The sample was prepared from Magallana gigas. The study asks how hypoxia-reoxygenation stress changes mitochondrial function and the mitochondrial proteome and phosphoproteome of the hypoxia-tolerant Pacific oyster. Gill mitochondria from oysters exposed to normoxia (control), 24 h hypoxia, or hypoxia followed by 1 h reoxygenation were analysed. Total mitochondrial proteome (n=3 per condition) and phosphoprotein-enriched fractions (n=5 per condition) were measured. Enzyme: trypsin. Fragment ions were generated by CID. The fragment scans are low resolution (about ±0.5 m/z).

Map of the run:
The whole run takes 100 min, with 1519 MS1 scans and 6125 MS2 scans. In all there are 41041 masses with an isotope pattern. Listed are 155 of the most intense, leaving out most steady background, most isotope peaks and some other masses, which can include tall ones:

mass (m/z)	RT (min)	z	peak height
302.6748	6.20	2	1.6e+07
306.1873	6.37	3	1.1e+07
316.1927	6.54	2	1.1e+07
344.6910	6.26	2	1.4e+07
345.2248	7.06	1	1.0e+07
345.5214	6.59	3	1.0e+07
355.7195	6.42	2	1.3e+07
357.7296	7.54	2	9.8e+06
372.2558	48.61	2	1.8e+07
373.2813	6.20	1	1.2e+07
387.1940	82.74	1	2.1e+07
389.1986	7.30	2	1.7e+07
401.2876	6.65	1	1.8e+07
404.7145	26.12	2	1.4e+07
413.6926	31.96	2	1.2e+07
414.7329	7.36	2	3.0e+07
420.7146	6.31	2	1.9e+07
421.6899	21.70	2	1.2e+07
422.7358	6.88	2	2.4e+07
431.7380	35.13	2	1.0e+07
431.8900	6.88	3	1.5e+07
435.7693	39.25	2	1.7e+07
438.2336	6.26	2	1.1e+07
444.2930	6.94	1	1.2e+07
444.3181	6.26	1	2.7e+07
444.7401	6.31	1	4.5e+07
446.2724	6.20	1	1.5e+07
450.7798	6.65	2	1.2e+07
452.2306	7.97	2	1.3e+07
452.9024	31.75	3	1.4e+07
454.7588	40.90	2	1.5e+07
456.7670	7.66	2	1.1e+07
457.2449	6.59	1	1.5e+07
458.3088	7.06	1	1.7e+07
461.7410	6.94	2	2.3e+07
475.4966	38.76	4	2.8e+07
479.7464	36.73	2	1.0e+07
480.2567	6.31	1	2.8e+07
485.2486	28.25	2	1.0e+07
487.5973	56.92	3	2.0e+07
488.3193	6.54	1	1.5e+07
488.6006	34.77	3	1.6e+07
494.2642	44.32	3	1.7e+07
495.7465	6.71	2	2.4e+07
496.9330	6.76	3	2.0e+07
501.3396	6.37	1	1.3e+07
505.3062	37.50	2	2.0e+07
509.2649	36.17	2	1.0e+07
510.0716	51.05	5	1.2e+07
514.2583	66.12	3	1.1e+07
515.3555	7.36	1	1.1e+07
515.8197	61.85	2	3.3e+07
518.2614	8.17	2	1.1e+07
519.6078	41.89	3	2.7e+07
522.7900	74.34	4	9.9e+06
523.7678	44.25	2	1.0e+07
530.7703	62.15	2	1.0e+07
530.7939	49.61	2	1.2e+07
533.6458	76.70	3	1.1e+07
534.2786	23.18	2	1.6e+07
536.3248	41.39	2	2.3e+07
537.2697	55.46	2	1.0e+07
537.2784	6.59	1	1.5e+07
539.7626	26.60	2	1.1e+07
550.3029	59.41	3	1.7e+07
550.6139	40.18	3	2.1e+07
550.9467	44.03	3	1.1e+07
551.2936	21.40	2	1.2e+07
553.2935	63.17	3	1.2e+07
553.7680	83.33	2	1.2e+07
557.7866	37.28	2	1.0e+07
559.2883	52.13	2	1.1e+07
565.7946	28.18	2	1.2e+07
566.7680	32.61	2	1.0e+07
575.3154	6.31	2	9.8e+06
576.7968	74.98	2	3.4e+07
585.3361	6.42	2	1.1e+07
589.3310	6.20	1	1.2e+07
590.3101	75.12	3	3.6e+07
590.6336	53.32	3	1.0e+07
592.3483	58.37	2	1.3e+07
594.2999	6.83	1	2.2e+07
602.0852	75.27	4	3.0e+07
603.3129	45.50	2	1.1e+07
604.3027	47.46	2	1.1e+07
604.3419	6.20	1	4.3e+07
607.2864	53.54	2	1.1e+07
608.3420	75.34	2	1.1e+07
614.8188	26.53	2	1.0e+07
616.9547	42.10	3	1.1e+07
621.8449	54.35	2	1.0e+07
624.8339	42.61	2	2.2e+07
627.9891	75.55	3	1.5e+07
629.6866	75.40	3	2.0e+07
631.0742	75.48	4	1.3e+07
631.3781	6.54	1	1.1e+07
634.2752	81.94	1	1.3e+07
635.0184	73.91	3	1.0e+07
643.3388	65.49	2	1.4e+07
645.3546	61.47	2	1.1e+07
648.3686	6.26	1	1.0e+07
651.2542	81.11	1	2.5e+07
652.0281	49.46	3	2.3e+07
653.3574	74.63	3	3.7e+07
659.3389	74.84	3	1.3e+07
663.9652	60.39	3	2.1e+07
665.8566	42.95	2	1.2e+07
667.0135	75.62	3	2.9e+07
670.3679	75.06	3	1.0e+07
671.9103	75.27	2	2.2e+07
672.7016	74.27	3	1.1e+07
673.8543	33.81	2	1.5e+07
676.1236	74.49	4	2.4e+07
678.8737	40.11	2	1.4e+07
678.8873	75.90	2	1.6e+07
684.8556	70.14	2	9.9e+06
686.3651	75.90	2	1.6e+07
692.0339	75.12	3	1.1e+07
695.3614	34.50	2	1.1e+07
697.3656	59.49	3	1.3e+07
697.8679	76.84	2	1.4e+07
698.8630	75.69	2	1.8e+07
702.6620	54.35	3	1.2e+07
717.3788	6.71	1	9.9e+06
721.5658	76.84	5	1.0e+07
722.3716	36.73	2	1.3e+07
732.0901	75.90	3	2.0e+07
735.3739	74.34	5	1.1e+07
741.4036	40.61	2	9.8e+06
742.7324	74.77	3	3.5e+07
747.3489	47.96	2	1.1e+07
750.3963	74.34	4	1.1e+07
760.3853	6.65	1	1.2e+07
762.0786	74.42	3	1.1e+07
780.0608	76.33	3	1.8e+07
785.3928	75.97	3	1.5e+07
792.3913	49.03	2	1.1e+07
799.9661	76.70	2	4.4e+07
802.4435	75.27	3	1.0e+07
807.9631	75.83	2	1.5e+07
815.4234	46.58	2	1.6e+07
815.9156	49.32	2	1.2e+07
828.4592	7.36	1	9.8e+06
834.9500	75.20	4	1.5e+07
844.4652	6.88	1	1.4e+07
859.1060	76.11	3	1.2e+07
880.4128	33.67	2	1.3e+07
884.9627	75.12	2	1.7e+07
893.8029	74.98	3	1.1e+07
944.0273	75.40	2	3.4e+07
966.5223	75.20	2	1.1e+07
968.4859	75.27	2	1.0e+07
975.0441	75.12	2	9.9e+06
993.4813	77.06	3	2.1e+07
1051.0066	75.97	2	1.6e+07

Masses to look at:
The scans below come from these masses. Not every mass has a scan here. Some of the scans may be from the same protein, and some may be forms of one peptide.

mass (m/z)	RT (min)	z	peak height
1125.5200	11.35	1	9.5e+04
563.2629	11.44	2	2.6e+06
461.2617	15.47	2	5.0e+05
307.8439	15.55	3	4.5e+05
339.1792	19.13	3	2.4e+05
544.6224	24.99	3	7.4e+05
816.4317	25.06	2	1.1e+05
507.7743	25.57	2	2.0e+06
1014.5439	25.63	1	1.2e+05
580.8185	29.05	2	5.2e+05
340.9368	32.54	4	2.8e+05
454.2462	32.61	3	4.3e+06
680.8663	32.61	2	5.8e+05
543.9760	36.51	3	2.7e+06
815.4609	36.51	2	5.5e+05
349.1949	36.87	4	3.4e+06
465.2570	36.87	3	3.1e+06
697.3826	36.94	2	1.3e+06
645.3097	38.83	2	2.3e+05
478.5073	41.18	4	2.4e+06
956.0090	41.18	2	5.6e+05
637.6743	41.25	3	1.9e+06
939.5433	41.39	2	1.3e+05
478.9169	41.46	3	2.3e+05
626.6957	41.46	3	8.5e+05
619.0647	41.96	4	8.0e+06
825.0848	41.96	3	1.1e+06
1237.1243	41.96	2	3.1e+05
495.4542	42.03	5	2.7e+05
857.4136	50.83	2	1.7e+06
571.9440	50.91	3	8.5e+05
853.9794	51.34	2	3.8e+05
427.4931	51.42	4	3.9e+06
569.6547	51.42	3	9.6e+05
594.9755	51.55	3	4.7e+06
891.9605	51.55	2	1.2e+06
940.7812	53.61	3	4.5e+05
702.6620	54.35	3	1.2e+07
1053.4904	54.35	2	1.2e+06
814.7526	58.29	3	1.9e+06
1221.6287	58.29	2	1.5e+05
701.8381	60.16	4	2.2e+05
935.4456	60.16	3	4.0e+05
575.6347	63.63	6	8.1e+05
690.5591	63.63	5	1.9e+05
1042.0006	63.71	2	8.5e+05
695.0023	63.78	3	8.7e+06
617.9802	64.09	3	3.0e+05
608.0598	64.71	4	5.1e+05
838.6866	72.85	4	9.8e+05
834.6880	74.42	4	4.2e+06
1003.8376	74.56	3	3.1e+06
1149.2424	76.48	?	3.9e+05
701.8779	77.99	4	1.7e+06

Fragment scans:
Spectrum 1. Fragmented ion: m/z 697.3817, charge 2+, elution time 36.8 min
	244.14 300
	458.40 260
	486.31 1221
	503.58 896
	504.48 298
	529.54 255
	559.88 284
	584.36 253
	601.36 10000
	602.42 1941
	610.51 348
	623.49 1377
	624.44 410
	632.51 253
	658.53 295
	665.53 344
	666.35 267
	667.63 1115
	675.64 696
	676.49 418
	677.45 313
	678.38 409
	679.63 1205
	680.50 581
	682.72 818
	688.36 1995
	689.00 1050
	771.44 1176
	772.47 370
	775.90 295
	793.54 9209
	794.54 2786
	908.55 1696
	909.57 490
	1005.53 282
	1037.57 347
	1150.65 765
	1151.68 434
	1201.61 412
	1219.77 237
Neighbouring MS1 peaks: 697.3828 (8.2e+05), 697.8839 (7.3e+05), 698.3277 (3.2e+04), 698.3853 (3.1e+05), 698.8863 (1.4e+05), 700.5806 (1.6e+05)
Annotated peaks: b2 = 244.14; a4 = 458.40; b4 = 486.31; b9++ = 503.58; b10++ = 559.88; b5-NH3 = 584.36; b5 = 601.36; b5 13C = 602.42; y5 = 623.49; y5 13C = 624.44; prec-H2O++ = 688.36; b7 = 771.44; b7 13C = 772.47; y7 = 793.54; y7 13C = 794.54; y8 = 908.55; y8 13C = 909.57; b9 = 1005.53; y9 = 1037.57; y10 = 1150.65; y10 13C = 1151.68; b11-H2O = 1201.61; b11 = 1219.77
Proposed peptide: SRLEDVAPHLTR
Estimated probability: 99%
Other possibilities: none found

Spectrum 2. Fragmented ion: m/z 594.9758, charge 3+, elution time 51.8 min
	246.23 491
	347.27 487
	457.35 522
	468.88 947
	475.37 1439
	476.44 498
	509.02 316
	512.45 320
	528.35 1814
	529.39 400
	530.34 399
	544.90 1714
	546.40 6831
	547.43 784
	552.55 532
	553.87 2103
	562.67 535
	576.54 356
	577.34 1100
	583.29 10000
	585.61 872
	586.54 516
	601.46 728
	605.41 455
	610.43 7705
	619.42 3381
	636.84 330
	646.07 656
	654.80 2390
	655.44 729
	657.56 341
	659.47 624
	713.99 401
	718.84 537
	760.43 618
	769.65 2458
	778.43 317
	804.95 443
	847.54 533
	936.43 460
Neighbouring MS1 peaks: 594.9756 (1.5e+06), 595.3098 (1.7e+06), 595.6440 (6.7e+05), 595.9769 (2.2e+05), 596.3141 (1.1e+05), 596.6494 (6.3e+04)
Annotated peaks: y2 = 246.23; y3 = 347.27; y4-H2O = 457.35; b9++ = 468.88; y4 = 475.37; y4 13C = 476.44; b10++ = 512.45; y5-H2O = 528.35; y5 = 546.40; y5 13C = 547.43; b11-H2O++ = 553.87; b12-H2O++ = 610.43; b12++ = 619.42; b13++ = 654.80; y6 = 659.47; b15++ = 769.65; b16++ = 804.95; y8 = 847.54; b9 = 936.43
Proposed peptide: DSQAIHNAVSTIAQTAR
Estimated probability: 99%
Other possibilities: none found

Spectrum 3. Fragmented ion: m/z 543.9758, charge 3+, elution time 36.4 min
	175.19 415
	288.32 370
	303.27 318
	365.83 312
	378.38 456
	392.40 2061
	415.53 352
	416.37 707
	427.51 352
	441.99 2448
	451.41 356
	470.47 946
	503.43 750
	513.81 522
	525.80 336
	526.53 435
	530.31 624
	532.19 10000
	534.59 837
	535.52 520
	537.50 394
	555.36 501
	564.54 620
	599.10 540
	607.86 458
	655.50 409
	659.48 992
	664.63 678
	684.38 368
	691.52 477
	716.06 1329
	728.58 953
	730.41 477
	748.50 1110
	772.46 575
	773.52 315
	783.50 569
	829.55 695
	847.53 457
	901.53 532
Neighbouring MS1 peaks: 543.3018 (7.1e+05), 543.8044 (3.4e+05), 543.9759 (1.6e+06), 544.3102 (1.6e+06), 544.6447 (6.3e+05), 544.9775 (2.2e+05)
Annotated peaks: y1 = 175.19; y2 = 303.27; y7-H2O++ = 365.83; b7++ = 392.40; y3 = 416.37; b8++ = 441.99; b9++ = 470.47; y4 = 503.43; b11++ = 564.54; b12++ = 607.86; b13-H2O++ = 655.50; b13++ = 664.63; b6 = 684.38; y6 = 691.52; b14++ = 728.58; y7 = 748.50; b7 = 783.50; y8-H2O = 829.55; y8 = 847.53
Proposed peptide: ALRPM[+15.9949]VVVGSTSLQR
Estimated probability: 99%
Other possibilities: none found

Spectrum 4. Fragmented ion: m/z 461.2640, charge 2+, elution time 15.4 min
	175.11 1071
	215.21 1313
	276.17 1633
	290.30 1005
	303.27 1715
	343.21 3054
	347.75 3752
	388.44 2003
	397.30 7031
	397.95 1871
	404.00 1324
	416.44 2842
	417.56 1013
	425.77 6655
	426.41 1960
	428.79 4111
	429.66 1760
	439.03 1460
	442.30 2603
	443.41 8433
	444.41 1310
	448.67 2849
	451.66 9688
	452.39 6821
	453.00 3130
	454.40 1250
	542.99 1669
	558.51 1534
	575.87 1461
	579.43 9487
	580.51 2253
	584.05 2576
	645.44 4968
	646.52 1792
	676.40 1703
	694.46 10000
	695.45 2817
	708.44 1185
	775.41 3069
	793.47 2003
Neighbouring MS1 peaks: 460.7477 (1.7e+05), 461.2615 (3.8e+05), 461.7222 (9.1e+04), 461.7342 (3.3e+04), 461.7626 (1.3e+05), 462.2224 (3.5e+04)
Annotated peaks: y4++ = 290.30; y2 = 303.27; b4 = 343.21; y5++ = 347.75; b7++ or y6-H2O++ = 388.44; y6++ = 397.30; y3 = 416.44; y3 13C = 417.56; y7++ = 425.77; prec-H2O++ = 452.39; y4 = 579.43; y4 13C = 580.51; y5-H2O = 676.40; y5 = 694.46; y5 13C = 695.45; b7 = 775.41; y6 = 793.47
Proposed peptide: AGVDYIRK
Estimated probability: 99%
Other possibilities: none found

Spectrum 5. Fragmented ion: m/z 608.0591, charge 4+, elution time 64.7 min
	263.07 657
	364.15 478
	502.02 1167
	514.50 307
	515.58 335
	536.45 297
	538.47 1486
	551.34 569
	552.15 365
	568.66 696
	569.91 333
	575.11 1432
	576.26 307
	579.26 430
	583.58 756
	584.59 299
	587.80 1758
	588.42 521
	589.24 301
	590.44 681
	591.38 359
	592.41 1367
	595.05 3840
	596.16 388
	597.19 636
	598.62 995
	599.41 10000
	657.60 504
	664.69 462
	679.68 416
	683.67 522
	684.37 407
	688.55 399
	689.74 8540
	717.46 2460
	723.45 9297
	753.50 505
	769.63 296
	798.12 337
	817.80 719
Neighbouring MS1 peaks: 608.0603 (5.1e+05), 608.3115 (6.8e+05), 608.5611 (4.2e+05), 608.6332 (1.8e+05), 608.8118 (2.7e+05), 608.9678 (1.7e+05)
Annotated peaks: b2 = 263.07; b3 = 364.15; y11++ = 657.60; y18+++ = 689.74; y19+++ = 723.45
Proposed peptide: DM[+15.9949]TPAQIDEVLKNHSEIVFAR
Estimated probability: 60%
Other possibilities: none of these - 40%

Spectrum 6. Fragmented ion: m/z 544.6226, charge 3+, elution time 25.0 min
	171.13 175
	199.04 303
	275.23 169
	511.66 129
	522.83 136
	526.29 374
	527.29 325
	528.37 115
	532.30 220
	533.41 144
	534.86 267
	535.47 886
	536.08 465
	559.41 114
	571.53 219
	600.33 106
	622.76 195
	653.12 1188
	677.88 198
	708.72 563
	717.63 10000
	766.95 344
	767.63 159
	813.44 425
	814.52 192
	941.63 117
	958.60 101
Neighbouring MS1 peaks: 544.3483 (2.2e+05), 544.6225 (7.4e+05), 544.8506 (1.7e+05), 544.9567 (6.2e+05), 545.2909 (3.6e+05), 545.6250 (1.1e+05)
Annotated peaks: b2 = 199.04; y9++ = 571.53; y10++ = 653.12; y11++ = 717.63; y12++ = 766.95
Proposed peptide: VVEYRPTVEQQQR
Estimated probability: 90%
Other possibilities: none found

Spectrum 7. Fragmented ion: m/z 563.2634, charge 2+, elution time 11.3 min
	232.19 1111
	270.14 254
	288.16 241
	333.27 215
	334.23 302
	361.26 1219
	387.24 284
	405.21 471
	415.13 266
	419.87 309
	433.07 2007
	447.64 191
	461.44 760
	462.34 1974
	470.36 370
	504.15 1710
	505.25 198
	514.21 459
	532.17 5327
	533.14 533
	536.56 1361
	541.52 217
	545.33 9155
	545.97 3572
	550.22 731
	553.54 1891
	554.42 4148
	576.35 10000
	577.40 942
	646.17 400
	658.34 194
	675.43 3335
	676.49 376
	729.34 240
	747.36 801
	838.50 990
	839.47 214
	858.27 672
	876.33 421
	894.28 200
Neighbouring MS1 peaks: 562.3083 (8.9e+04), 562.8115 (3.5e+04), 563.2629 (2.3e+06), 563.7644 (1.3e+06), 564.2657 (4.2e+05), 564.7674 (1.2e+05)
Annotated peaks: y2 = 232.19; b3-H2O = 270.14; b3 = 288.16; y3 = 361.26; y7++ = 419.87; y4 = 462.34; y8++ = 470.36; b5 = 550.22; prec-H2O++ = 554.42; y5 = 576.35; y5 13C = 577.40; y6-NH3 = 658.34; y6 = 675.43; y6 13C = 676.49; b7-H2O = 747.36; y7 = 838.50; y7 13C = 839.47
Proposed peptide: EGTYVNTEGR
Estimated probability: 99%
Other possibilities: none found

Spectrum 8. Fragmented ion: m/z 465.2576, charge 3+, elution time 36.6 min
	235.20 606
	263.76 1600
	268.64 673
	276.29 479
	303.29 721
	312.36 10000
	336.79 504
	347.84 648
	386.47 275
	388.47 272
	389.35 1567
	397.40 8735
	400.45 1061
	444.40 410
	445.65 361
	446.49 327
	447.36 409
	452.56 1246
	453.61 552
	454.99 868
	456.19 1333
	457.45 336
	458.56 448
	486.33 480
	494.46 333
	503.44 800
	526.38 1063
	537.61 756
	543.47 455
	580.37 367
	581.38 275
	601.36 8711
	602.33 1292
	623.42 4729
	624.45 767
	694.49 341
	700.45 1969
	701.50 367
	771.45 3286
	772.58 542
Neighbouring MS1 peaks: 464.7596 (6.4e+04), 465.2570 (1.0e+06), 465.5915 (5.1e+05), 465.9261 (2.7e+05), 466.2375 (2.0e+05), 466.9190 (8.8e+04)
The same neutral mass as scan 1, at another charge and at about the same time. Recurring here: that scan's b4, b5, b7, b9++ and y5.
Annotated peaks: y4++ = 263.76; y2 = 276.29; y5++ = 312.36; y6++ = 347.84; b7++ = 386.47; y3 = 389.35; y7++ = 397.40; y8++ = 454.99; b4 = 486.33; b9++ = 503.44; y4 = 526.38; b5 = 601.36; b5 13C = 602.33; y5 = 623.42; y5 13C = 624.45; y6 = 694.49; b6 = 700.45; b6 13C = 701.50; b7 = 771.45; b7 13C = 772.58
Proposed peptide: SRLEDVAPHLTR
Estimated probability: 99%
Other possibilities: none found

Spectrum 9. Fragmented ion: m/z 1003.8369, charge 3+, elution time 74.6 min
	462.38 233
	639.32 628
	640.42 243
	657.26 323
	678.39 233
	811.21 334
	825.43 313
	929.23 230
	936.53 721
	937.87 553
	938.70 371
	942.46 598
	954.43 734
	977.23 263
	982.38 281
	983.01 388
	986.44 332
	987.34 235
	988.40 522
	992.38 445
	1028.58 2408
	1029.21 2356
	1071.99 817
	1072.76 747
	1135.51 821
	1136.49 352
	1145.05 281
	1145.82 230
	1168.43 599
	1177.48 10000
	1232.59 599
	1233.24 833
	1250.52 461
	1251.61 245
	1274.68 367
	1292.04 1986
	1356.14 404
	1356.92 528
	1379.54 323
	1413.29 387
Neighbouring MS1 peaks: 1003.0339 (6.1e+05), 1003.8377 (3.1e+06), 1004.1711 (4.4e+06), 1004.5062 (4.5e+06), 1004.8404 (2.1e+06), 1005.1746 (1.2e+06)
Annotated peaks: y4 = 462.38; b6-H2O = 639.32; b6-H2O 13C = 640.42; b6 = 657.26; y6 = 678.39; y7 = 825.43; b9 = 954.43; y8 = 988.40; y17++ = 1028.58; y18++ = 1071.99; y9 = 1135.51; y9 13C = 1136.49; y20++ = 1177.48; y10 = 1250.52; y10 13C = 1251.61; b22++ = 1274.68; y22++ = 1292.04; y23++ = 1356.14; y11 = 1379.54
Proposed peptide: GQLETQPLSPPLQKLEDFYM[+15.9949]TDSISR
Estimated probability: 99%
Other possibilities: none found

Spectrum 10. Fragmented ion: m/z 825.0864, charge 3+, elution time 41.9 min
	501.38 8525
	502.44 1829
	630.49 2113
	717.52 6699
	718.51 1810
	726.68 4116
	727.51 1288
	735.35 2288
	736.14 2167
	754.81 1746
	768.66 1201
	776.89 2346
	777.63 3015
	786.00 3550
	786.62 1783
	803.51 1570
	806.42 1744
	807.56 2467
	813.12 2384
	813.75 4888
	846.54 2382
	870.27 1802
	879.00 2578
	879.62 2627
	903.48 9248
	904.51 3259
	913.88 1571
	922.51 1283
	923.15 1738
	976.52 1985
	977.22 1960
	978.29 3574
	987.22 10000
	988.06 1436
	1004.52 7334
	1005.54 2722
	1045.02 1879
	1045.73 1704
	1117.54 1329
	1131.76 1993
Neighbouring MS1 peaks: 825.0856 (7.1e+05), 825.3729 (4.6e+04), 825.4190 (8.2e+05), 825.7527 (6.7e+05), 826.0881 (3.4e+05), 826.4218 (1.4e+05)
Annotated peaks: y4 = 501.38; y4 13C = 502.44; y5 = 630.49; y6 = 717.52; y6 13C = 718.51; b14-H2O++ or b7 = 726.68; y21+++ = 754.81; b15++ = 786.00; y7 = 846.54; b17-H2O++ = 870.27; b17++ = 879.00; y8 = 903.48; y8 13C = 904.51; b18++ = 922.51; y18++ = 976.52; b19-H2O++ = 978.29; b19++ = 987.22; y9 = 1004.52; y9 13C = 1005.54; y19++ = 1045.02; y10 = 1117.54
Proposed peptide: VITAHGFKVDNSSLTGESEPQTR
Estimated probability: 90%
Other possibilities: none found

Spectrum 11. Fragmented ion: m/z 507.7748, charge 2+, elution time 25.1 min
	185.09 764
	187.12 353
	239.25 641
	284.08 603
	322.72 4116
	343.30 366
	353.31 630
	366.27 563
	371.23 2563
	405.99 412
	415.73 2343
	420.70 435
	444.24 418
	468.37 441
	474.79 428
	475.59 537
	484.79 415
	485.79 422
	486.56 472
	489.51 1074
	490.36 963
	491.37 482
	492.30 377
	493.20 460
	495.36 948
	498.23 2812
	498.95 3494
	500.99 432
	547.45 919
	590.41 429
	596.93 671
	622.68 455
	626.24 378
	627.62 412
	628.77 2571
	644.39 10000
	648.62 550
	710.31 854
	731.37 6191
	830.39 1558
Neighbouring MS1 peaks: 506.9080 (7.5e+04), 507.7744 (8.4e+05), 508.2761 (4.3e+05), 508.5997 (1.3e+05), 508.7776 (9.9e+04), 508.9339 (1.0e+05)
Annotated peaks: b2 = 185.09; b3 = 284.08; y6++ = 322.72; a4 = 343.30; b4-H2O = 353.31; y7++ = 366.27; b4 = 371.23; y8++ = 415.73; b5 = 468.37; prec-H2O++ = 498.95; y5 or b6-H2O = 547.45; y6 = 644.39; y7 = 731.37; y8 = 830.39
Proposed peptide: LAVSPPGM[+15.9949]AR
Estimated probability: 99%
Other possibilities: none found

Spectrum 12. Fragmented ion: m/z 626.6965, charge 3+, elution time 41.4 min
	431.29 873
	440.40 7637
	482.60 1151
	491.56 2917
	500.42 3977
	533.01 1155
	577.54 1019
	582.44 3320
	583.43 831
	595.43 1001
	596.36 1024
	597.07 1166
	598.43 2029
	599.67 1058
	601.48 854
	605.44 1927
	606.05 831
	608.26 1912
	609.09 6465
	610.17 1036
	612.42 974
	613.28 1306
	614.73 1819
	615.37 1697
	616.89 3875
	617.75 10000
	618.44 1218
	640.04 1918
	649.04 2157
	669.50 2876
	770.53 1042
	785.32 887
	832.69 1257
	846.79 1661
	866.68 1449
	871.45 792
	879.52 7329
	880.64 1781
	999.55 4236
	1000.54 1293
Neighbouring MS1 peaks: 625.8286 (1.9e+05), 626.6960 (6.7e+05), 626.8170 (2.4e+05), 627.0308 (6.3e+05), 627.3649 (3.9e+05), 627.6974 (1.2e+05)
Annotated peaks: y8++ = 440.40; b9++ = 500.42; y5 = 582.44; y5 13C = 583.43; b11++ = 605.44; b12-H2O++ = 640.04; b12++ = 649.04; y6 = 669.50; b7 = 770.53; y15++ = 832.69; b16++ = 866.68; b8 = 871.45; y8 = 879.52; y8 13C = 880.64; b9 = 999.55; b9 13C = 1000.54
Proposed peptide: TIKGQLETQPLSPPLQK
Estimated probability: 90%
Other possibilities: none found

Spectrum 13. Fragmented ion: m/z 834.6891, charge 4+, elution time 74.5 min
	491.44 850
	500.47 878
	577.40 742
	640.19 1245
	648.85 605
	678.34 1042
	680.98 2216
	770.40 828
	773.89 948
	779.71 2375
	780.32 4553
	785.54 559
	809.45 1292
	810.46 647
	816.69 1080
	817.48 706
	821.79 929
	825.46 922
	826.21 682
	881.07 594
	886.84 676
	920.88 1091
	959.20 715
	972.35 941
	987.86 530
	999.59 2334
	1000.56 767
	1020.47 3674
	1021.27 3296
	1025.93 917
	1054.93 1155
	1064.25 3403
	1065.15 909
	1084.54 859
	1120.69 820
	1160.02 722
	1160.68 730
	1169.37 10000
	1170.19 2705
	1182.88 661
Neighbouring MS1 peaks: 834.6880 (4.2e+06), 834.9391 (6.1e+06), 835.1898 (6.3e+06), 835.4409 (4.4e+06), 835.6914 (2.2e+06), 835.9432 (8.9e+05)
Compared with scan 12, this peptide measures about 1457.66 Da heavier. The peaks in common include that scan's b7, b9, b9++ and b12++. Moved by the same mass, divided by the ion's charge: scan 12's y8++ to 1169.37 (y20++ here).
Annotated peaks: b9++ = 500.47; y5 = 577.40; b12++ = 648.85; y6 = 678.34; y17+++ = 680.98; b7 = 770.40; y20+++ = 779.71; y7 = 809.45; y7 13C = 810.46; y8 = 972.35; b9 = 999.59; b9 13C = 1000.56; y17++ = 1020.47; b27+++ = 1025.93; b28+++ or y18-H2O++ = 1054.93; y18++ = 1064.25; y19++ = 1120.69; y20-H2O++ = 1160.02; y20++ = 1169.37; b21++ = 1182.88
Proposed peptide: TIKGQLETQPLSPPLQKLEDFYMTDSISR
Estimated probability: 90%
Other possibilities: none found

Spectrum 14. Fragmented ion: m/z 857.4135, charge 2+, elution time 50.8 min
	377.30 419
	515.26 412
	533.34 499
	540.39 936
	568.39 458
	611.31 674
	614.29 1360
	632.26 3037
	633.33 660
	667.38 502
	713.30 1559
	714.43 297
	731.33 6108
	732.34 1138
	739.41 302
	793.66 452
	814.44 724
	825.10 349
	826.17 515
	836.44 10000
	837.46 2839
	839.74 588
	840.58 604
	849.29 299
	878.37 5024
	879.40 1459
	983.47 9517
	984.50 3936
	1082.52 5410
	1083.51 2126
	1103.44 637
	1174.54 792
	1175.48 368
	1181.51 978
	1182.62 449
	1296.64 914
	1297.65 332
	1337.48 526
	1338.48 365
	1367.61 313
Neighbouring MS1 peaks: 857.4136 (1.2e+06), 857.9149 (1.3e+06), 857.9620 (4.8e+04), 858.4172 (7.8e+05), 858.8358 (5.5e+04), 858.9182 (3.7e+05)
Annotated peaks: y3 = 377.30; b6-H2O = 515.26; y4 = 540.39; y5 = 611.31; b7-H2O = 614.29; b7 = 632.26; b7 13C = 633.33; b8-H2O = 713.30; b8-H2O 13C = 714.43; b8 = 731.33; b8 13C = 732.34; y7 = 739.41; y8 = 836.44; y8 13C = 837.46; b9 = 878.37; b9 13C = 879.40; y9 = 983.47; y9 13C = 984.50; y10 = 1082.52; y10 13C = 1083.51; b12 = 1103.44; b13 = 1174.54; b13 13C = 1175.48; y11 = 1181.51; y11 13C = 1182.62; y12 = 1296.64; y12 13C = 1297.65; b14 = 1337.48; b14 13C = 1338.48; y13 = 1367.61
Proposed peptide: GAAM[+15.9949]ADVVFPGAAYTEK
Estimated probability: 99%
Other possibilities: none found

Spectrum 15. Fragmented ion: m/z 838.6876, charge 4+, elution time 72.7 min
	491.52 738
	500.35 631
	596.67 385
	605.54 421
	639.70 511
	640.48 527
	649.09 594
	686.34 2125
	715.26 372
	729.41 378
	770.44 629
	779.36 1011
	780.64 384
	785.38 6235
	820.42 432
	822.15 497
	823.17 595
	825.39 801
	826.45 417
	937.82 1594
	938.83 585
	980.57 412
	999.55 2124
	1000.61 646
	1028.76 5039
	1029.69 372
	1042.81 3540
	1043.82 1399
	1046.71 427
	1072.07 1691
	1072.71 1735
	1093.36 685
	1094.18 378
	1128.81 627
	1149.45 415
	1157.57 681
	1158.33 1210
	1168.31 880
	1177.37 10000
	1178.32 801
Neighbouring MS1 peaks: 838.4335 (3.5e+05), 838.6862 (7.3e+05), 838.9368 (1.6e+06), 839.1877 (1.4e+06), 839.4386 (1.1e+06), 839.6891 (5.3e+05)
Relative to scan 13, this peptide measures about 15.99 Da heavier. Shared peaks include scan 13's b7, b9 and b12++. Moved by the same mass, divided by the ion's charge: that scan's y7 to 825.39, y17++ to 1028.76, y17+++ to 686.34, y18++ to 1072.07, y19++ to 1128.81.
Annotated peaks: b11++ = 605.54; b12++ = 649.09; y17+++ = 686.34; b7 = 770.44; y20+++ = 785.38; y7 = 825.39; y7 13C = 826.45; b9 = 999.55; b9 13C = 1000.61; y17++ = 1028.76; b19-H2O++ = 1042.81; y18++ = 1072.07; y19++ = 1128.81; y20-H2O++ = 1168.31; y20++ = 1177.37
Proposed peptide: TIKGQLETQPLSPPLQKLEDFYM[+15.9949]TDSISR
Estimated probability: 90%
Other possibilities: none found

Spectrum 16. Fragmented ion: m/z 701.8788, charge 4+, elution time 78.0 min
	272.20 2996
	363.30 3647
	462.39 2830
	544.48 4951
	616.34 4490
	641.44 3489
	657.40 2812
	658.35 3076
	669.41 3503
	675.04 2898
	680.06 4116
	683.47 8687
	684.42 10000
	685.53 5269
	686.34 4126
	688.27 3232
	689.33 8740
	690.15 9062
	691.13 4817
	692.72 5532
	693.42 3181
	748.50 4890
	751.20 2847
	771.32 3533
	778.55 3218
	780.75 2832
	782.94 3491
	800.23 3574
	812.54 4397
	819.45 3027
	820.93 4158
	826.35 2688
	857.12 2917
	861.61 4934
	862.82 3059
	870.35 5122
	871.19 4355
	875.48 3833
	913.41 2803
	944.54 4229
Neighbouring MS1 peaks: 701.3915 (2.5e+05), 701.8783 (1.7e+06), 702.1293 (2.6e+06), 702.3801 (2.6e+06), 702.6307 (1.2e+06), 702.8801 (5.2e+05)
Annotated peaks: y2 = 272.20; y5 = 544.48; y6 = 657.40; b15++ = 780.75; b18++ = 944.54
Proposed peptide: SNYLLNTGLAAIEEADLVLFIGTNPR
Estimated probability: 60%
Other possibilities: none of these - 40%

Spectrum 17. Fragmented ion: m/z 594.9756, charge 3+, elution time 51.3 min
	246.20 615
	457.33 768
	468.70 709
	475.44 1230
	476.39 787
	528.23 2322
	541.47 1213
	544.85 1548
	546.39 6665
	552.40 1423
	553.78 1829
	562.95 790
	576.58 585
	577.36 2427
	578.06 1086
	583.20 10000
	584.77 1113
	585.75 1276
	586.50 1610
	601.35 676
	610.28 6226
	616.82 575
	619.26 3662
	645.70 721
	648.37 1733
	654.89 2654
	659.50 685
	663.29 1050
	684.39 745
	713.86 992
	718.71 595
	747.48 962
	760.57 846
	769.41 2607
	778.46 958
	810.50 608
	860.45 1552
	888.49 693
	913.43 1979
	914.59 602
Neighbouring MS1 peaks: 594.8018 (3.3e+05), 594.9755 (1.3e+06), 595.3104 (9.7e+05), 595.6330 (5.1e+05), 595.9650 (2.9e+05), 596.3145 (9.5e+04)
Same precursor as scan 2. The peaks in common include that scan's b9++, b12++, b13++, b15++, y2, y4, y5 and y6.
Annotated peaks: y2 = 246.20; y4-H2O = 457.33; b9++ = 468.70; y4 = 475.44; y5 = 546.39; b11-H2O++ = 553.78; b11++ = 562.95; b12-H2O++ = 610.28; b12++ = 619.26; b13++ = 654.89; y6 = 659.50; y7 = 760.57; b15++ = 769.41
Proposed peptide: DSQAIHNAVSTIAQTAR
Estimated probability: 90%
Other possibilities: none found

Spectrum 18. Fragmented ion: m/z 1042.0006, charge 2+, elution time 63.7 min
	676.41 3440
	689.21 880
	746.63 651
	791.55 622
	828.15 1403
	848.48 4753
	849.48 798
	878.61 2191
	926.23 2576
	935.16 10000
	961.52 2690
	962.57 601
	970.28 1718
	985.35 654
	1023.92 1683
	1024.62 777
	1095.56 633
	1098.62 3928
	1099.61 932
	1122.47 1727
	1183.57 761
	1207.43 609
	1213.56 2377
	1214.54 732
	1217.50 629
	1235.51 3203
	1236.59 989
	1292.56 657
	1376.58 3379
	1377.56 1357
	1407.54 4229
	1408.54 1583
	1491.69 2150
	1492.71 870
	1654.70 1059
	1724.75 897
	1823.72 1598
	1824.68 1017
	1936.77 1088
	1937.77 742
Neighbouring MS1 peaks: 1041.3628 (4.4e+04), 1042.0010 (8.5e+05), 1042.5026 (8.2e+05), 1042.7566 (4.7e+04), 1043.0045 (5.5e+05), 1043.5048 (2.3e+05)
Annotated peaks: y6 = 676.41; b6-H2O = 689.21; y13++ = 746.63; y7 = 791.55; y14++ = 828.15; y8 = 848.48; y8 13C = 849.48; y15++ = 878.61; y16++ = 935.16; y9 = 961.52; y9 13C = 962.57; b8 = 985.35; y10 = 1098.62; y10 13C = 1099.61; b9 = 1122.47; y11 = 1213.56; y11 13C = 1214.54; b10-H2O = 1217.50; b10 = 1235.51; b10 13C = 1236.59; b11 = 1292.56; y12 = 1376.58; y12 13C = 1377.56; b12 = 1407.54; b12 13C = 1408.54; y13 = 1491.69; y13 13C = 1492.71; y14 = 1654.70; b15 = 1724.75; b16 = 1823.72; b16 13C = 1824.68; b17 = 1936.77; b17 13C = 1937.77
Proposed peptide: VDLTYDYDHLGDSTEVLK
Estimated probability: 99%
Other possibilities: none found

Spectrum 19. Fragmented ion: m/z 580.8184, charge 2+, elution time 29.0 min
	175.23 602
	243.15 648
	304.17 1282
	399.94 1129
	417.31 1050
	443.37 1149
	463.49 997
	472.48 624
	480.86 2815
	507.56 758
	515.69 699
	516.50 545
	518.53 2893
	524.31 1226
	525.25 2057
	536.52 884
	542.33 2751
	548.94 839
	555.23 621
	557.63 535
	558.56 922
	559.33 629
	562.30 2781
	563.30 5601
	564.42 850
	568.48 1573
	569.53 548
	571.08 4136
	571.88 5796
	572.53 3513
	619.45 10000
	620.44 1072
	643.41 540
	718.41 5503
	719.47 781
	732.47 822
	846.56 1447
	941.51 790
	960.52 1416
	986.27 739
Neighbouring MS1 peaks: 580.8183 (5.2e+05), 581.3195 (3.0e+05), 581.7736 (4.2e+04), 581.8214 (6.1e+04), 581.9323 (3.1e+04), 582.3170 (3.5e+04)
Annotated peaks: y1 = 175.23; y2 = 304.17; y3 = 417.31; b4 = 443.37; y8++ = 480.86; y4 = 518.53; b5-H2O or y9++ = 524.31; b5-NH3 = 525.25; b5 = 542.33; prec-H2O++ = 571.88; y5 = 619.45; y5 13C = 620.44; b6 = 643.41; y6 = 718.41; y6 13C = 719.47; y7 = 846.56; y8 = 960.52
Proposed peptide: LSNQVTTLER
Estimated probability: 99%
Other possibilities: none found

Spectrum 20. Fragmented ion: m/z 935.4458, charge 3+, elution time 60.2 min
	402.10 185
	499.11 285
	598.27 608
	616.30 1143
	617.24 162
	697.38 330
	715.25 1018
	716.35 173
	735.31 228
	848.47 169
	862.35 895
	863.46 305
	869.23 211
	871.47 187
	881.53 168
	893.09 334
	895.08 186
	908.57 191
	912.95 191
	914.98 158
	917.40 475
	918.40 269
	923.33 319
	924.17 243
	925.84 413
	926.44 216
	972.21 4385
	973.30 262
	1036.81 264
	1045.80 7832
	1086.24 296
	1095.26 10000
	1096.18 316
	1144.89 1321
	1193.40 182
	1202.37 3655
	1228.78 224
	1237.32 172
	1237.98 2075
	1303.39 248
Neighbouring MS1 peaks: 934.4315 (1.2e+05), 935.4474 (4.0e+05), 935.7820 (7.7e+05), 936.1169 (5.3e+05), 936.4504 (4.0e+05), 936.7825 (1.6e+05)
Annotated peaks: b5 = 402.10; b7-H2O = 598.27; b7 = 616.30; b7 13C = 617.24; b8 = 715.25; b8 13C = 716.35; b9 = 862.35; b9 13C = 863.46; y24+++ = 869.23; y17++ = 923.33; y18++ = 972.21; y19++ = 1045.80; y20++ = 1095.26; y21++ = 1144.89; y22++ = 1202.37; y23-H2O++ = 1228.78; y23++ = 1237.98
Proposed peptide: GAAMADVVFPGAAYTEKEGTYVNTEGR
Estimated probability: 90%
Other possibilities: none found

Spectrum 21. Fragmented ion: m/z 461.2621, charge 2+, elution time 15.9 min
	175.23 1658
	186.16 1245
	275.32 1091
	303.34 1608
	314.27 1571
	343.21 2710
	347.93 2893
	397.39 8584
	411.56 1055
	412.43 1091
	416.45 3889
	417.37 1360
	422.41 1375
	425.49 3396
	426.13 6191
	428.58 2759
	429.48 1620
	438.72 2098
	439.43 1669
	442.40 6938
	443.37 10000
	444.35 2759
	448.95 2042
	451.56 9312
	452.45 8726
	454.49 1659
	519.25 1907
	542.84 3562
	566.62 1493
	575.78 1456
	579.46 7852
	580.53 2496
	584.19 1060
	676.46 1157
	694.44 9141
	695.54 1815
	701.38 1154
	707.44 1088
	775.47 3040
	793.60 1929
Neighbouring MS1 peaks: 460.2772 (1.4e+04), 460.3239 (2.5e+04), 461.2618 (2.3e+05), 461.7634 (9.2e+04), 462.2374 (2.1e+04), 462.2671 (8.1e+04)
The same precursor as scan 4. Recurring here: that scan's y2, y3, y4, y5, y5++, y6, y6++ and y7++.
Annotated peaks: y2 = 303.34; b4 = 343.21; y5++ = 347.93; y6++ = 397.39; y3 = 416.45; y3 13C = 417.37; y7++ = 426.13; y4 = 579.46; y4 13C = 580.53; y5-H2O = 676.46; y5 = 694.44; y5 13C = 695.54; b7 = 775.47; y6 = 793.60
Proposed peptide: AGVDYIRK
Estimated probability: 99%
Other possibilities: none found

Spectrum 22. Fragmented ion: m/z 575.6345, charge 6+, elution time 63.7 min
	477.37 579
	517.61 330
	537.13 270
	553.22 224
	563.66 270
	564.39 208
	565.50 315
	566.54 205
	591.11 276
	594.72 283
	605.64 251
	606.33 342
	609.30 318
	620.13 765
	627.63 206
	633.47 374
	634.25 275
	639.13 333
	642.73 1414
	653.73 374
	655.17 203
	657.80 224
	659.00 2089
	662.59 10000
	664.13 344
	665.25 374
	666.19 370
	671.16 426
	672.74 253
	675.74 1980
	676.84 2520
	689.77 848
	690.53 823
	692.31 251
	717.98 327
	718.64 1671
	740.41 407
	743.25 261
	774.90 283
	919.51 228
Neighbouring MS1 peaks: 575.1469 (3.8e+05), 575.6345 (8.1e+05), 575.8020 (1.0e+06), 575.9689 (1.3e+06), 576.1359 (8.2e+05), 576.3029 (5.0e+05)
Annotated peaks: y18+++ = 689.77
Proposed peptide: AAVIHGSDLRDM[+15.9949]TPAQIDEVLKNHSEIVFAR
Estimated probability: 90%
Other possibilities: none found

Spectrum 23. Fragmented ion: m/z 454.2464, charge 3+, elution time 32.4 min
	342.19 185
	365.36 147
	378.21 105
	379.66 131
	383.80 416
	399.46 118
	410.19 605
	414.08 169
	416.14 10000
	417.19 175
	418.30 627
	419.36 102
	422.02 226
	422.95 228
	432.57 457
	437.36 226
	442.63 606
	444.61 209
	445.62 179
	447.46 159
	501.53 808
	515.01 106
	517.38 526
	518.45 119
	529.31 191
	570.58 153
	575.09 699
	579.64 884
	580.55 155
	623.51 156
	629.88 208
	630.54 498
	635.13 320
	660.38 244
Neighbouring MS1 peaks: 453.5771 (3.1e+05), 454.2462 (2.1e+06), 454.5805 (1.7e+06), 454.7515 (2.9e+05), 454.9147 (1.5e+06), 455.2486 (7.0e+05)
Annotated peaks: y10+++ = 416.14; y3 = 418.30; y3 13C = 419.36; b7++ = 422.95; y7++ = 437.36; y8++ = 501.53; y4 = 517.38; y4 13C = 518.45; y9++ = 575.09; y5 = 630.54
Proposed peptide: DPFKDKLVNER
Estimated probability: 99%
Other possibilities: none found

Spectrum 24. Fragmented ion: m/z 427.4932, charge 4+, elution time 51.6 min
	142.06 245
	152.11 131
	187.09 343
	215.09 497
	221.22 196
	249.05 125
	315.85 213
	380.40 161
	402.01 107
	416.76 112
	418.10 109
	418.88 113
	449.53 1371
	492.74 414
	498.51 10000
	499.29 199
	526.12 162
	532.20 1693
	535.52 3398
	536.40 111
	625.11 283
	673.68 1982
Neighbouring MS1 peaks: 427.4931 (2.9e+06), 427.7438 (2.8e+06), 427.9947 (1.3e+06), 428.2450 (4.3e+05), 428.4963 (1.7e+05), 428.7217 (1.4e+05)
Annotated peaks: a2 = 187.09; b2 = 215.09; y6++ = 315.85; y12+++ = 449.53; y13+++ = 498.51; y14+++ = 532.20; y11++ = 625.11; y12++ = 673.68
Proposed peptide: LTFPFVKDEAGNLKK
Estimated probability: 99%
Other possibilities: none found

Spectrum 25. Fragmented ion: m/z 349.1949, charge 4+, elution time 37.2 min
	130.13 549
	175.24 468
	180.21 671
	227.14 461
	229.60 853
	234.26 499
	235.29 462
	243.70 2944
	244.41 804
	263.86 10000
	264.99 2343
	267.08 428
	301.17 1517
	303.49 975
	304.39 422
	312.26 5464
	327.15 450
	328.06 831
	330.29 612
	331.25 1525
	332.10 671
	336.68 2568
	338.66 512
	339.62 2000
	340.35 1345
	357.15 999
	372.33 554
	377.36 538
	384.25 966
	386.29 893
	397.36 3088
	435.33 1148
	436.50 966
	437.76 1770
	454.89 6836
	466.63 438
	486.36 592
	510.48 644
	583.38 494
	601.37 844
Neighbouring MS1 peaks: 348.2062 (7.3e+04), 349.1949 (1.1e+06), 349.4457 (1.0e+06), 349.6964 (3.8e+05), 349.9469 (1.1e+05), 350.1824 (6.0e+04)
The same neutral mass as scan 8, in a different charge state. The peaks in common include scan 8's b4, b5, b7++, y4++, y5++, y7++ and y8++.
Annotated peaks: y1 = 175.24; b2-NH3 = 227.14; b4++ = 243.70; y4++ = 263.86; b5++ = 301.17; y5++ = 312.26; b3 = 357.15; b7++ = 386.29; y7++ = 397.36; y8++ = 454.89; b4 = 486.36; b5-H2O = 583.38; b5 = 601.37
Proposed peptide: SRLEDVAPHLTR
Estimated probability: 99%
Other possibilities: none found

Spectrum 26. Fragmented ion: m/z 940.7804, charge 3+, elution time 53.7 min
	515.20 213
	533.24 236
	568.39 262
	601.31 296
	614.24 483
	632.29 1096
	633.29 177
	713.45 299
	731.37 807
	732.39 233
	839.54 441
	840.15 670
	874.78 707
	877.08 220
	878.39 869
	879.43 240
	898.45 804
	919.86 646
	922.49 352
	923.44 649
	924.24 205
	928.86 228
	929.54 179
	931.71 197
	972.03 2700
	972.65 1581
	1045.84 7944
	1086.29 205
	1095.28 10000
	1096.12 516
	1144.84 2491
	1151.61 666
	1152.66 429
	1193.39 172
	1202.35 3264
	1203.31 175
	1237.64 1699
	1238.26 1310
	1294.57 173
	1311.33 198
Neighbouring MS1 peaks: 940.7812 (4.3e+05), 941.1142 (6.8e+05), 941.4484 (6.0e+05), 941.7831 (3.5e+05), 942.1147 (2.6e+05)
Compared with scan 20, the neutral mass is about 16.00 Da heavier. Recurring here: that scan's y17++, y18++, y19++, y20++, y21++, y22++ and y23++. Moved by the same mass: scan 20's b7 to 632.29, b8 to 731.37, b9 to 878.39.
Annotated peaks: b6-H2O = 515.20; b6 = 533.24; b7-H2O = 614.24; b7 = 632.29; b7 13C = 633.29; b8-H2O = 713.45; b8 = 731.37; b8 13C = 732.39; b17-H2O++ = 839.54; b9 = 878.39; b9 13C = 879.43; y25+++ = 898.45; y8-NH3 = 922.49; y17++ = 923.44; y18++ = 972.03; y19++ = 1045.84; y20++ = 1095.28; y21++ = 1144.84; y22++ = 1202.35; y23++ = 1237.64
Proposed peptide: GAAM[+15.9949]ADVVFPGAAYTEKEGTYVNTEGR
Estimated probability: 90%
Other possibilities: none found

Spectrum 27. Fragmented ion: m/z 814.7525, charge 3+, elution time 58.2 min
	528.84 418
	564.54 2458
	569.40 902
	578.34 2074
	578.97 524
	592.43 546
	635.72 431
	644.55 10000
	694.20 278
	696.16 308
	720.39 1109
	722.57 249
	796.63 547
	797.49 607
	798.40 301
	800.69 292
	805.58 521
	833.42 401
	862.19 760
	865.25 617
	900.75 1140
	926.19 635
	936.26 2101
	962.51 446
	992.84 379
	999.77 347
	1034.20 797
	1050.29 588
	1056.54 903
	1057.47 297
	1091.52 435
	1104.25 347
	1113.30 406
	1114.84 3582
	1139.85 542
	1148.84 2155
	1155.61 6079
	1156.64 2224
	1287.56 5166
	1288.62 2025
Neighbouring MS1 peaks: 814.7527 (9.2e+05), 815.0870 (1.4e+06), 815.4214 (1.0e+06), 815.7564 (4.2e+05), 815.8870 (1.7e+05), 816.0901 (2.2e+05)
Annotated peaks: b10++ = 528.84; b11-H2O++ = 569.40; b11++ = 578.34; y6 = 592.43; y12++ = 644.55; y7 = 720.39; y14++ = 722.57; y15++ = 800.69; b15++ = 805.58; y8 = 833.42; b16++ = 862.19; y17++ = 900.75; b17++ = 926.19; y18++ = 936.26; y9 = 962.51; b19++ = 1034.20; y20++ = 1050.29; b10 = 1056.54; b10 13C = 1057.47; y10 = 1091.52; b21++ = 1113.30; y21++ = 1114.84; b22++ = 1148.84; b11 = 1155.61; b11 13C = 1156.64; y12 = 1287.56; y12 13C = 1288.62
Proposed peptide: TIEDIAAERGVPVEEIQDTSAAK
Estimated probability: 99%
Other possibilities: none found

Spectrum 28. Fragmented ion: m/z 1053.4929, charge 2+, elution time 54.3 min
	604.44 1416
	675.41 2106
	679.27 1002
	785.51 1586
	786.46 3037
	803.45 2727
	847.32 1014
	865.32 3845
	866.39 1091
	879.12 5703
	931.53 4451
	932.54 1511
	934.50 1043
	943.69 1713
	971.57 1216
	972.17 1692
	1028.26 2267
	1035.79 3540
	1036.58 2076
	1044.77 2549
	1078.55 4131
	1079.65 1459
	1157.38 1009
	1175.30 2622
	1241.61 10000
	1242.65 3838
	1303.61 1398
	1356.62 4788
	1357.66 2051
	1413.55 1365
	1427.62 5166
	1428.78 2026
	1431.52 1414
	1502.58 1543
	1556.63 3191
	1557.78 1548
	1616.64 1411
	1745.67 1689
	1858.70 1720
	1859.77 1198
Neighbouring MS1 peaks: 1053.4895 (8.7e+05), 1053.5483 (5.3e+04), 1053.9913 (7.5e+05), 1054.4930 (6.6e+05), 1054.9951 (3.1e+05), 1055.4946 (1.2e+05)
Annotated peaks: y5 = 604.44; y6 = 675.41; b6 = 679.27; y7 = 803.45; b8-H2O = 847.32; b8 = 865.32; b8 13C = 866.39; y15++ = 879.12; y8 = 931.53; y8 13C = 932.54; y16-H2O++ = 934.50; y16++ = 943.69; y17++ = 972.17; b9 = 1028.26; prec-H2O++ = 1044.77; y9 = 1078.55; y9 13C = 1079.65; b10-H2O = 1157.38; b10 = 1175.30; y10 = 1241.61; y10 13C = 1242.65; b11 = 1303.61; y11 = 1356.62; y11 13C = 1357.66; b12-H2O = 1413.55; y12 = 1427.62; y12 13C = 1428.78; b12 = 1431.52; b13 = 1502.58; y13 = 1556.63; y13 13C = 1557.78; b14 = 1616.64; b15 = 1745.67; b16 = 1858.70; b16 13C = 1859.77
Proposed peptide: YGEAEEAN[+0.9840]YFKQANELTK
Estimated probability: 99%
Other possibilities: none found

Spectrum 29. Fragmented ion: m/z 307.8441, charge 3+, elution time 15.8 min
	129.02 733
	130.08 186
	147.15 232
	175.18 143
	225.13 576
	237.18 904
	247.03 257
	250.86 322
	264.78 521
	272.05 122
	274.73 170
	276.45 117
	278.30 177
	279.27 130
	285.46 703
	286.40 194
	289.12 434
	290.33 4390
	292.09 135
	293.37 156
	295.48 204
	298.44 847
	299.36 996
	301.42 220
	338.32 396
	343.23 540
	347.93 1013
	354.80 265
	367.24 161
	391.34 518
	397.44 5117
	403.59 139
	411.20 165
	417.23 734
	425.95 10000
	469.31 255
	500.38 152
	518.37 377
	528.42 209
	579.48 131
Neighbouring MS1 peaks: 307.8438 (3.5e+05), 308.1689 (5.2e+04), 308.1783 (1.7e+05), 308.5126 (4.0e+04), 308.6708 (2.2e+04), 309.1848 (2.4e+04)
The same neutral mass as scan 21, in a different charge state and at about the same time. The peaks in common include that scan's b4, y5++, y6++ and y7++.
Annotated peaks: b2 = 129.02; y1 = 147.15; y4++ = 290.33; b4 = 343.23; y5++ = 347.93; y6++ = 397.44; y7++ = 425.95
Proposed peptide: AGVDYIRK
Estimated probability: 98%
Other possibilities: none found

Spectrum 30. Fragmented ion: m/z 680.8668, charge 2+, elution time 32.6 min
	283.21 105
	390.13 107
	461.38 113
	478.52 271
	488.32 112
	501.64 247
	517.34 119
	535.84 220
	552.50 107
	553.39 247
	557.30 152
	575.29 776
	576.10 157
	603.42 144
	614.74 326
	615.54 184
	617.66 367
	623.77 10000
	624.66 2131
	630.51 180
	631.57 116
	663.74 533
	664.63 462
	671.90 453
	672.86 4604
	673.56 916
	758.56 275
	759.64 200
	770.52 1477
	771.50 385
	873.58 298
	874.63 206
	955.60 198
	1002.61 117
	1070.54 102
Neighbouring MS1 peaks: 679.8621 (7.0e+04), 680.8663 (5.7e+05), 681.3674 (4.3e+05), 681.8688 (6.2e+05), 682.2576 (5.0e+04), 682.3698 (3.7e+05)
Annotated peaks: y8++ = 501.64; y10++ = 623.77; prec-H2O++ = 671.90; y6 = 758.56; y7 = 873.58; y7 13C = 874.63
Proposed peptide: DPFKDKLVNER
Estimated probability: 99%
Other possibilities: none found

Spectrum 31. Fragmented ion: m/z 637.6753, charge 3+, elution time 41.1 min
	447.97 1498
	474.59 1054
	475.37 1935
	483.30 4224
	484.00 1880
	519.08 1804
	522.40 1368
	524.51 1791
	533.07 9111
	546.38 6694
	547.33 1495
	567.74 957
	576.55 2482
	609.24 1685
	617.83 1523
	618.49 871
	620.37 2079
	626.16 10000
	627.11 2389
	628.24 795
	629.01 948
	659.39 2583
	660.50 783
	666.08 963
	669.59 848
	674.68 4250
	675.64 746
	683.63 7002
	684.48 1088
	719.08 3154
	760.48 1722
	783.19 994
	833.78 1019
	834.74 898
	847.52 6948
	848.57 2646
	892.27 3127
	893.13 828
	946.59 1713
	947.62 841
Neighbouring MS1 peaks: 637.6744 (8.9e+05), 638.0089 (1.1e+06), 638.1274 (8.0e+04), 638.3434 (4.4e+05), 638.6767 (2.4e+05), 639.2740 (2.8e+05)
Compared with scan 2, the neutral mass is about 128.10 Da heavier. Recurring here: that scan's y4, y5, y6 and y8. Shifted by that mass, divided by the ion's charge: that scan's b9++ to 533.07 (b10++ here), b10++ to 576.55 (b11++ here), b12++ to 683.63 (b13++ here), b13++ to 719.08 (b14++ here), b15++ to 833.78 (b16++ here).
Annotated peaks: b8++ = 447.97; y4 = 475.37; b9++ = 483.30; b10++ = 533.07; y5 = 546.38; y5 13C = 547.33; b11++ = 576.55; b12-H2O++ = 617.83; y6 = 659.39; y6 13C = 660.50; b13++ = 683.63; b14++ = 719.08; y7 = 760.48; b15++ = 783.19; b16++ = 833.78; y8 = 847.52; y8 13C = 848.57; y17++ = 892.27; y9 = 946.59; y9 13C = 947.62
Proposed peptide: KDSQAIHNAVSTIAQTAR
Estimated probability: 99%
Other possibilities: none found

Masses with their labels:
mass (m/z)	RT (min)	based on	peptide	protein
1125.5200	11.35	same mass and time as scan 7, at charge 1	EGTYVNTEGR	NADH-ubiquinone oxidoreductase 75 kDa subunit, mitochondrial (A0A8W8M7J7)
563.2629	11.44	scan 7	EGTYVNTEGR	NADH-ubiquinone oxidoreductase 75 kDa subunit, mitochondrial (A0A8W8M7J7)
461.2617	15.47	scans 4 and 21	AGVDYIRK	NADH-ubiquinone oxidoreductase 75 kDa subunit, mitochondrial (A0A8W8M7J7)
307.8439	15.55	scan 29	AGVDYIRK	NADH-ubiquinone oxidoreductase 75 kDa subunit, mitochondrial (A0A8W8M7J7)
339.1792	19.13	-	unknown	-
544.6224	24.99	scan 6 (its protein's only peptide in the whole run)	VVEYRPTVEQQQR	Inter-alpha-trypsin inhibitor heavy chain H4 (A0A8W8IG25) (rests on one peptide)
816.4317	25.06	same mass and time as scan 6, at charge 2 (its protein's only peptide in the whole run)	VVEYRPTVEQQQR	Inter-alpha-trypsin inhibitor heavy chain H4 (A0A8W8IG25) (rests on one peptide)
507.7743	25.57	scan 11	LAVSPPGM[+15.9949]AR	NADH-ubiquinone oxidoreductase 75 kDa subunit, mitochondrial (A0A8W8M7J7)
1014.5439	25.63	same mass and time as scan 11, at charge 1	LAVSPPGM[+15.9949]AR	NADH-ubiquinone oxidoreductase 75 kDa subunit, mitochondrial (A0A8W8M7J7)
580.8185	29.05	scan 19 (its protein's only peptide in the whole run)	LSNQVTTLER	Collagen alpha-1(XXI) chain (A0A8W8K6X9) (rests on one peptide)
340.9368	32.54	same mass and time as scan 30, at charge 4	DPFKDKLVNER	Sodium/potassium-transporting ATPase subunit alpha (K1R0L4)
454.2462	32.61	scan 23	DPFKDKLVNER	Sodium/potassium-transporting ATPase subunit alpha (K1R0L4)
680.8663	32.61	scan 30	DPFKDKLVNER	Sodium/potassium-transporting ATPase subunit alpha (K1R0L4)
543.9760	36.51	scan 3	ALRPM[+15.9949]VVVGSTSLQR	NADH-ubiquinone oxidoreductase 75 kDa subunit, mitochondrial (A0A8W8M7J7)
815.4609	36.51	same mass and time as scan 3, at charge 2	ALRPM[+15.9949]VVVGSTSLQR	NADH-ubiquinone oxidoreductase 75 kDa subunit, mitochondrial (A0A8W8M7J7)
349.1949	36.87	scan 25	SRLEDVAPHLTR	NADH-ubiquinone oxidoreductase 75 kDa subunit, mitochondrial (A0A8W8M7J7)
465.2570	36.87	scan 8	SRLEDVAPHLTR	NADH-ubiquinone oxidoreductase 75 kDa subunit, mitochondrial (A0A8W8M7J7)
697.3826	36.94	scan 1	SRLEDVAPHLTR	NADH-ubiquinone oxidoreductase 75 kDa subunit, mitochondrial (A0A8W8M7J7)
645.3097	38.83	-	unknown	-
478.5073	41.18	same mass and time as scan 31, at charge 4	KDSQAIHNAVSTIAQTAR	NADH-ubiquinone oxidoreductase 75 kDa subunit, mitochondrial (A0A8W8M7J7)
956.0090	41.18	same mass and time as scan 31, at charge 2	KDSQAIHNAVSTIAQTAR	NADH-ubiquinone oxidoreductase 75 kDa subunit, mitochondrial (A0A8W8M7J7)
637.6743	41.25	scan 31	KDSQAIHNAVSTIAQTAR	NADH-ubiquinone oxidoreductase 75 kDa subunit, mitochondrial (A0A8W8M7J7)
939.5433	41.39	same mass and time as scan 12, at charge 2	TIKGQLETQPLSPPLQK	NADH-ubiquinone oxidoreductase 75 kDa subunit, mitochondrial (A0A8W8M7J7)
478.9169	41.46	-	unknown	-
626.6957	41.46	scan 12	TIKGQLETQPLSPPLQK	NADH-ubiquinone oxidoreductase 75 kDa subunit, mitochondrial (A0A8W8M7J7)
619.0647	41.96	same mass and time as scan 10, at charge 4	VITAHGFKVDNSSLTGESEPQTR	Sodium/potassium-transporting ATPase subunit alpha (K1R0L4)
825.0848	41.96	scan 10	VITAHGFKVDNSSLTGESEPQTR	Sodium/potassium-transporting ATPase subunit alpha (K1R0L4)
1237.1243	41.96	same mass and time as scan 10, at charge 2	VITAHGFKVDNSSLTGESEPQTR	Sodium/potassium-transporting ATPase subunit alpha (K1R0L4)
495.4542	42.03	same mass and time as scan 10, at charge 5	VITAHGFKVDNSSLTGESEPQTR	Sodium/potassium-transporting ATPase subunit alpha (K1R0L4)
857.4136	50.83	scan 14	GAAM[+15.9949]ADVVFPGAAYTEK	NADH-ubiquinone oxidoreductase 75 kDa subunit, mitochondrial (A0A8W8M7J7)
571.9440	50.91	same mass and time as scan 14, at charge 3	GAAM[+15.9949]ADVVFPGAAYTEK	NADH-ubiquinone oxidoreductase 75 kDa subunit, mitochondrial (A0A8W8M7J7)
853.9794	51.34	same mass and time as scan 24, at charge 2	LTFPFVKDEAGNLKK	NADH-ubiquinone oxidoreductase 75 kDa subunit, mitochondrial (A0A8W8M7J7)
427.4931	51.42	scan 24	LTFPFVKDEAGNLKK	NADH-ubiquinone oxidoreductase 75 kDa subunit, mitochondrial (A0A8W8M7J7)
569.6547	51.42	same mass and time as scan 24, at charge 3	LTFPFVKDEAGNLKK	NADH-ubiquinone oxidoreductase 75 kDa subunit, mitochondrial (A0A8W8M7J7)
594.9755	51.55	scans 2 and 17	DSQAIHNAVSTIAQTAR	NADH-ubiquinone oxidoreductase 75 kDa subunit, mitochondrial (A0A8W8M7J7)
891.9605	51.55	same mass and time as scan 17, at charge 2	DSQAIHNAVSTIAQTAR	NADH-ubiquinone oxidoreductase 75 kDa subunit, mitochondrial (A0A8W8M7J7)
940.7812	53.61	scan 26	GAAM[+15.9949]ADVVFPGAAYTEKEGTYVNTEGR	NADH-ubiquinone oxidoreductase 75 kDa subunit, mitochondrial (A0A8W8M7J7)
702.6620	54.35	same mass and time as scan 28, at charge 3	YGEAEEAN[+0.9840]YFKQANELTK	NADH-ubiquinone oxidoreductase 75 kDa subunit, mitochondrial (A0A8W8M7J7)
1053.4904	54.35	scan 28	YGEAEEAN[+0.9840]YFKQANELTK	NADH-ubiquinone oxidoreductase 75 kDa subunit, mitochondrial (A0A8W8M7J7)
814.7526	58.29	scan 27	TIEDIAAERGVPVEEIQDTSAAK	Sodium/potassium-transporting ATPase subunit alpha (K1R0L4)
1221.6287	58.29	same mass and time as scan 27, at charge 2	TIEDIAAERGVPVEEIQDTSAAK	Sodium/potassium-transporting ATPase subunit alpha (K1R0L4)
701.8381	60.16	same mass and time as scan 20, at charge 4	GAAMADVVFPGAAYTEKEGTYVNTEGR	NADH-ubiquinone oxidoreductase 75 kDa subunit, mitochondrial (A0A8W8M7J7)
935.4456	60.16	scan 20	GAAMADVVFPGAAYTEKEGTYVNTEGR	NADH-ubiquinone oxidoreductase 75 kDa subunit, mitochondrial (A0A8W8M7J7)
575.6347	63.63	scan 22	AAVIHGSDLRDM[+15.9949]TPAQIDEVLKNHSEIVFAR	Sodium/potassium-transporting ATPase subunit alpha (K1R0L4)
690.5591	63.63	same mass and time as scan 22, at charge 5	AAVIHGSDLRDM[+15.9949]TPAQIDEVLKNHSEIVFAR	Sodium/potassium-transporting ATPase subunit alpha (K1R0L4)
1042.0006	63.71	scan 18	VDLTYDYDHLGDSTEVLK	NADH-ubiquinone oxidoreductase 75 kDa subunit, mitochondrial (A0A8W8M7J7)
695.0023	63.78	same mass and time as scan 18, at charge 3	VDLTYDYDHLGDSTEVLK	NADH-ubiquinone oxidoreductase 75 kDa subunit, mitochondrial (A0A8W8M7J7)
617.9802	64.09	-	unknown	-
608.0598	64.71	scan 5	DM[+15.9949]TPAQIDEVLKNHSEIVFAR (uncertain)	Sodium/potassium-transporting ATPase subunit alpha (K1R0L4), if the peptide is right
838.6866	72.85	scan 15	TIKGQLETQPLSPPLQKLEDFYM[+15.9949]TDSISR	NADH-ubiquinone oxidoreductase 75 kDa subunit, mitochondrial (A0A8W8M7J7)
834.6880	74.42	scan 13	TIKGQLETQPLSPPLQKLEDFYMTDSISR	NADH-ubiquinone oxidoreductase 75 kDa subunit, mitochondrial (A0A8W8M7J7)
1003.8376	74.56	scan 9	GQLETQPLSPPLQKLEDFYM[+15.9949]TDSISR	NADH-ubiquinone oxidoreductase 75 kDa subunit, mitochondrial (A0A8W8M7J7)
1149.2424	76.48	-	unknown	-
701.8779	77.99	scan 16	SNYLLNTGLAAIEEADLVLFIGTNPR (uncertain)	NADH-ubiquinone oxidoreductase 75 kDa subunit, mitochondrial (A0A8W8M7J7), if the peptide is right

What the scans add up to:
- Scans 1, 2, 3, 4, 7, 8, 9, 11, 12, 13, 14, 15, 17, 18, 20, 21, 24, 25, 26, 28, 29 and 31: 15 peptides of NADH-ubiquinone oxidoreductase 75 kDa subunit, mitochondrial (A0A8W8M7J7, Magallana gigas). These scans cover residues 308-322, 442-459, 475-507, 538-545, 582-608, 614-623 and 650-708 of its 729 residues. Scan 16 may belong here too.
- Scans 10, 22, 23, 27 and 30: 4 peptides of Sodium/potassium-transporting ATPase subunit alpha (CGI_10005591, K1R0L4, Magallana gigas). These scans cover residues 249-271, 666-719 and 865-875 of its 1050 residues. Scan 5 may belong here too.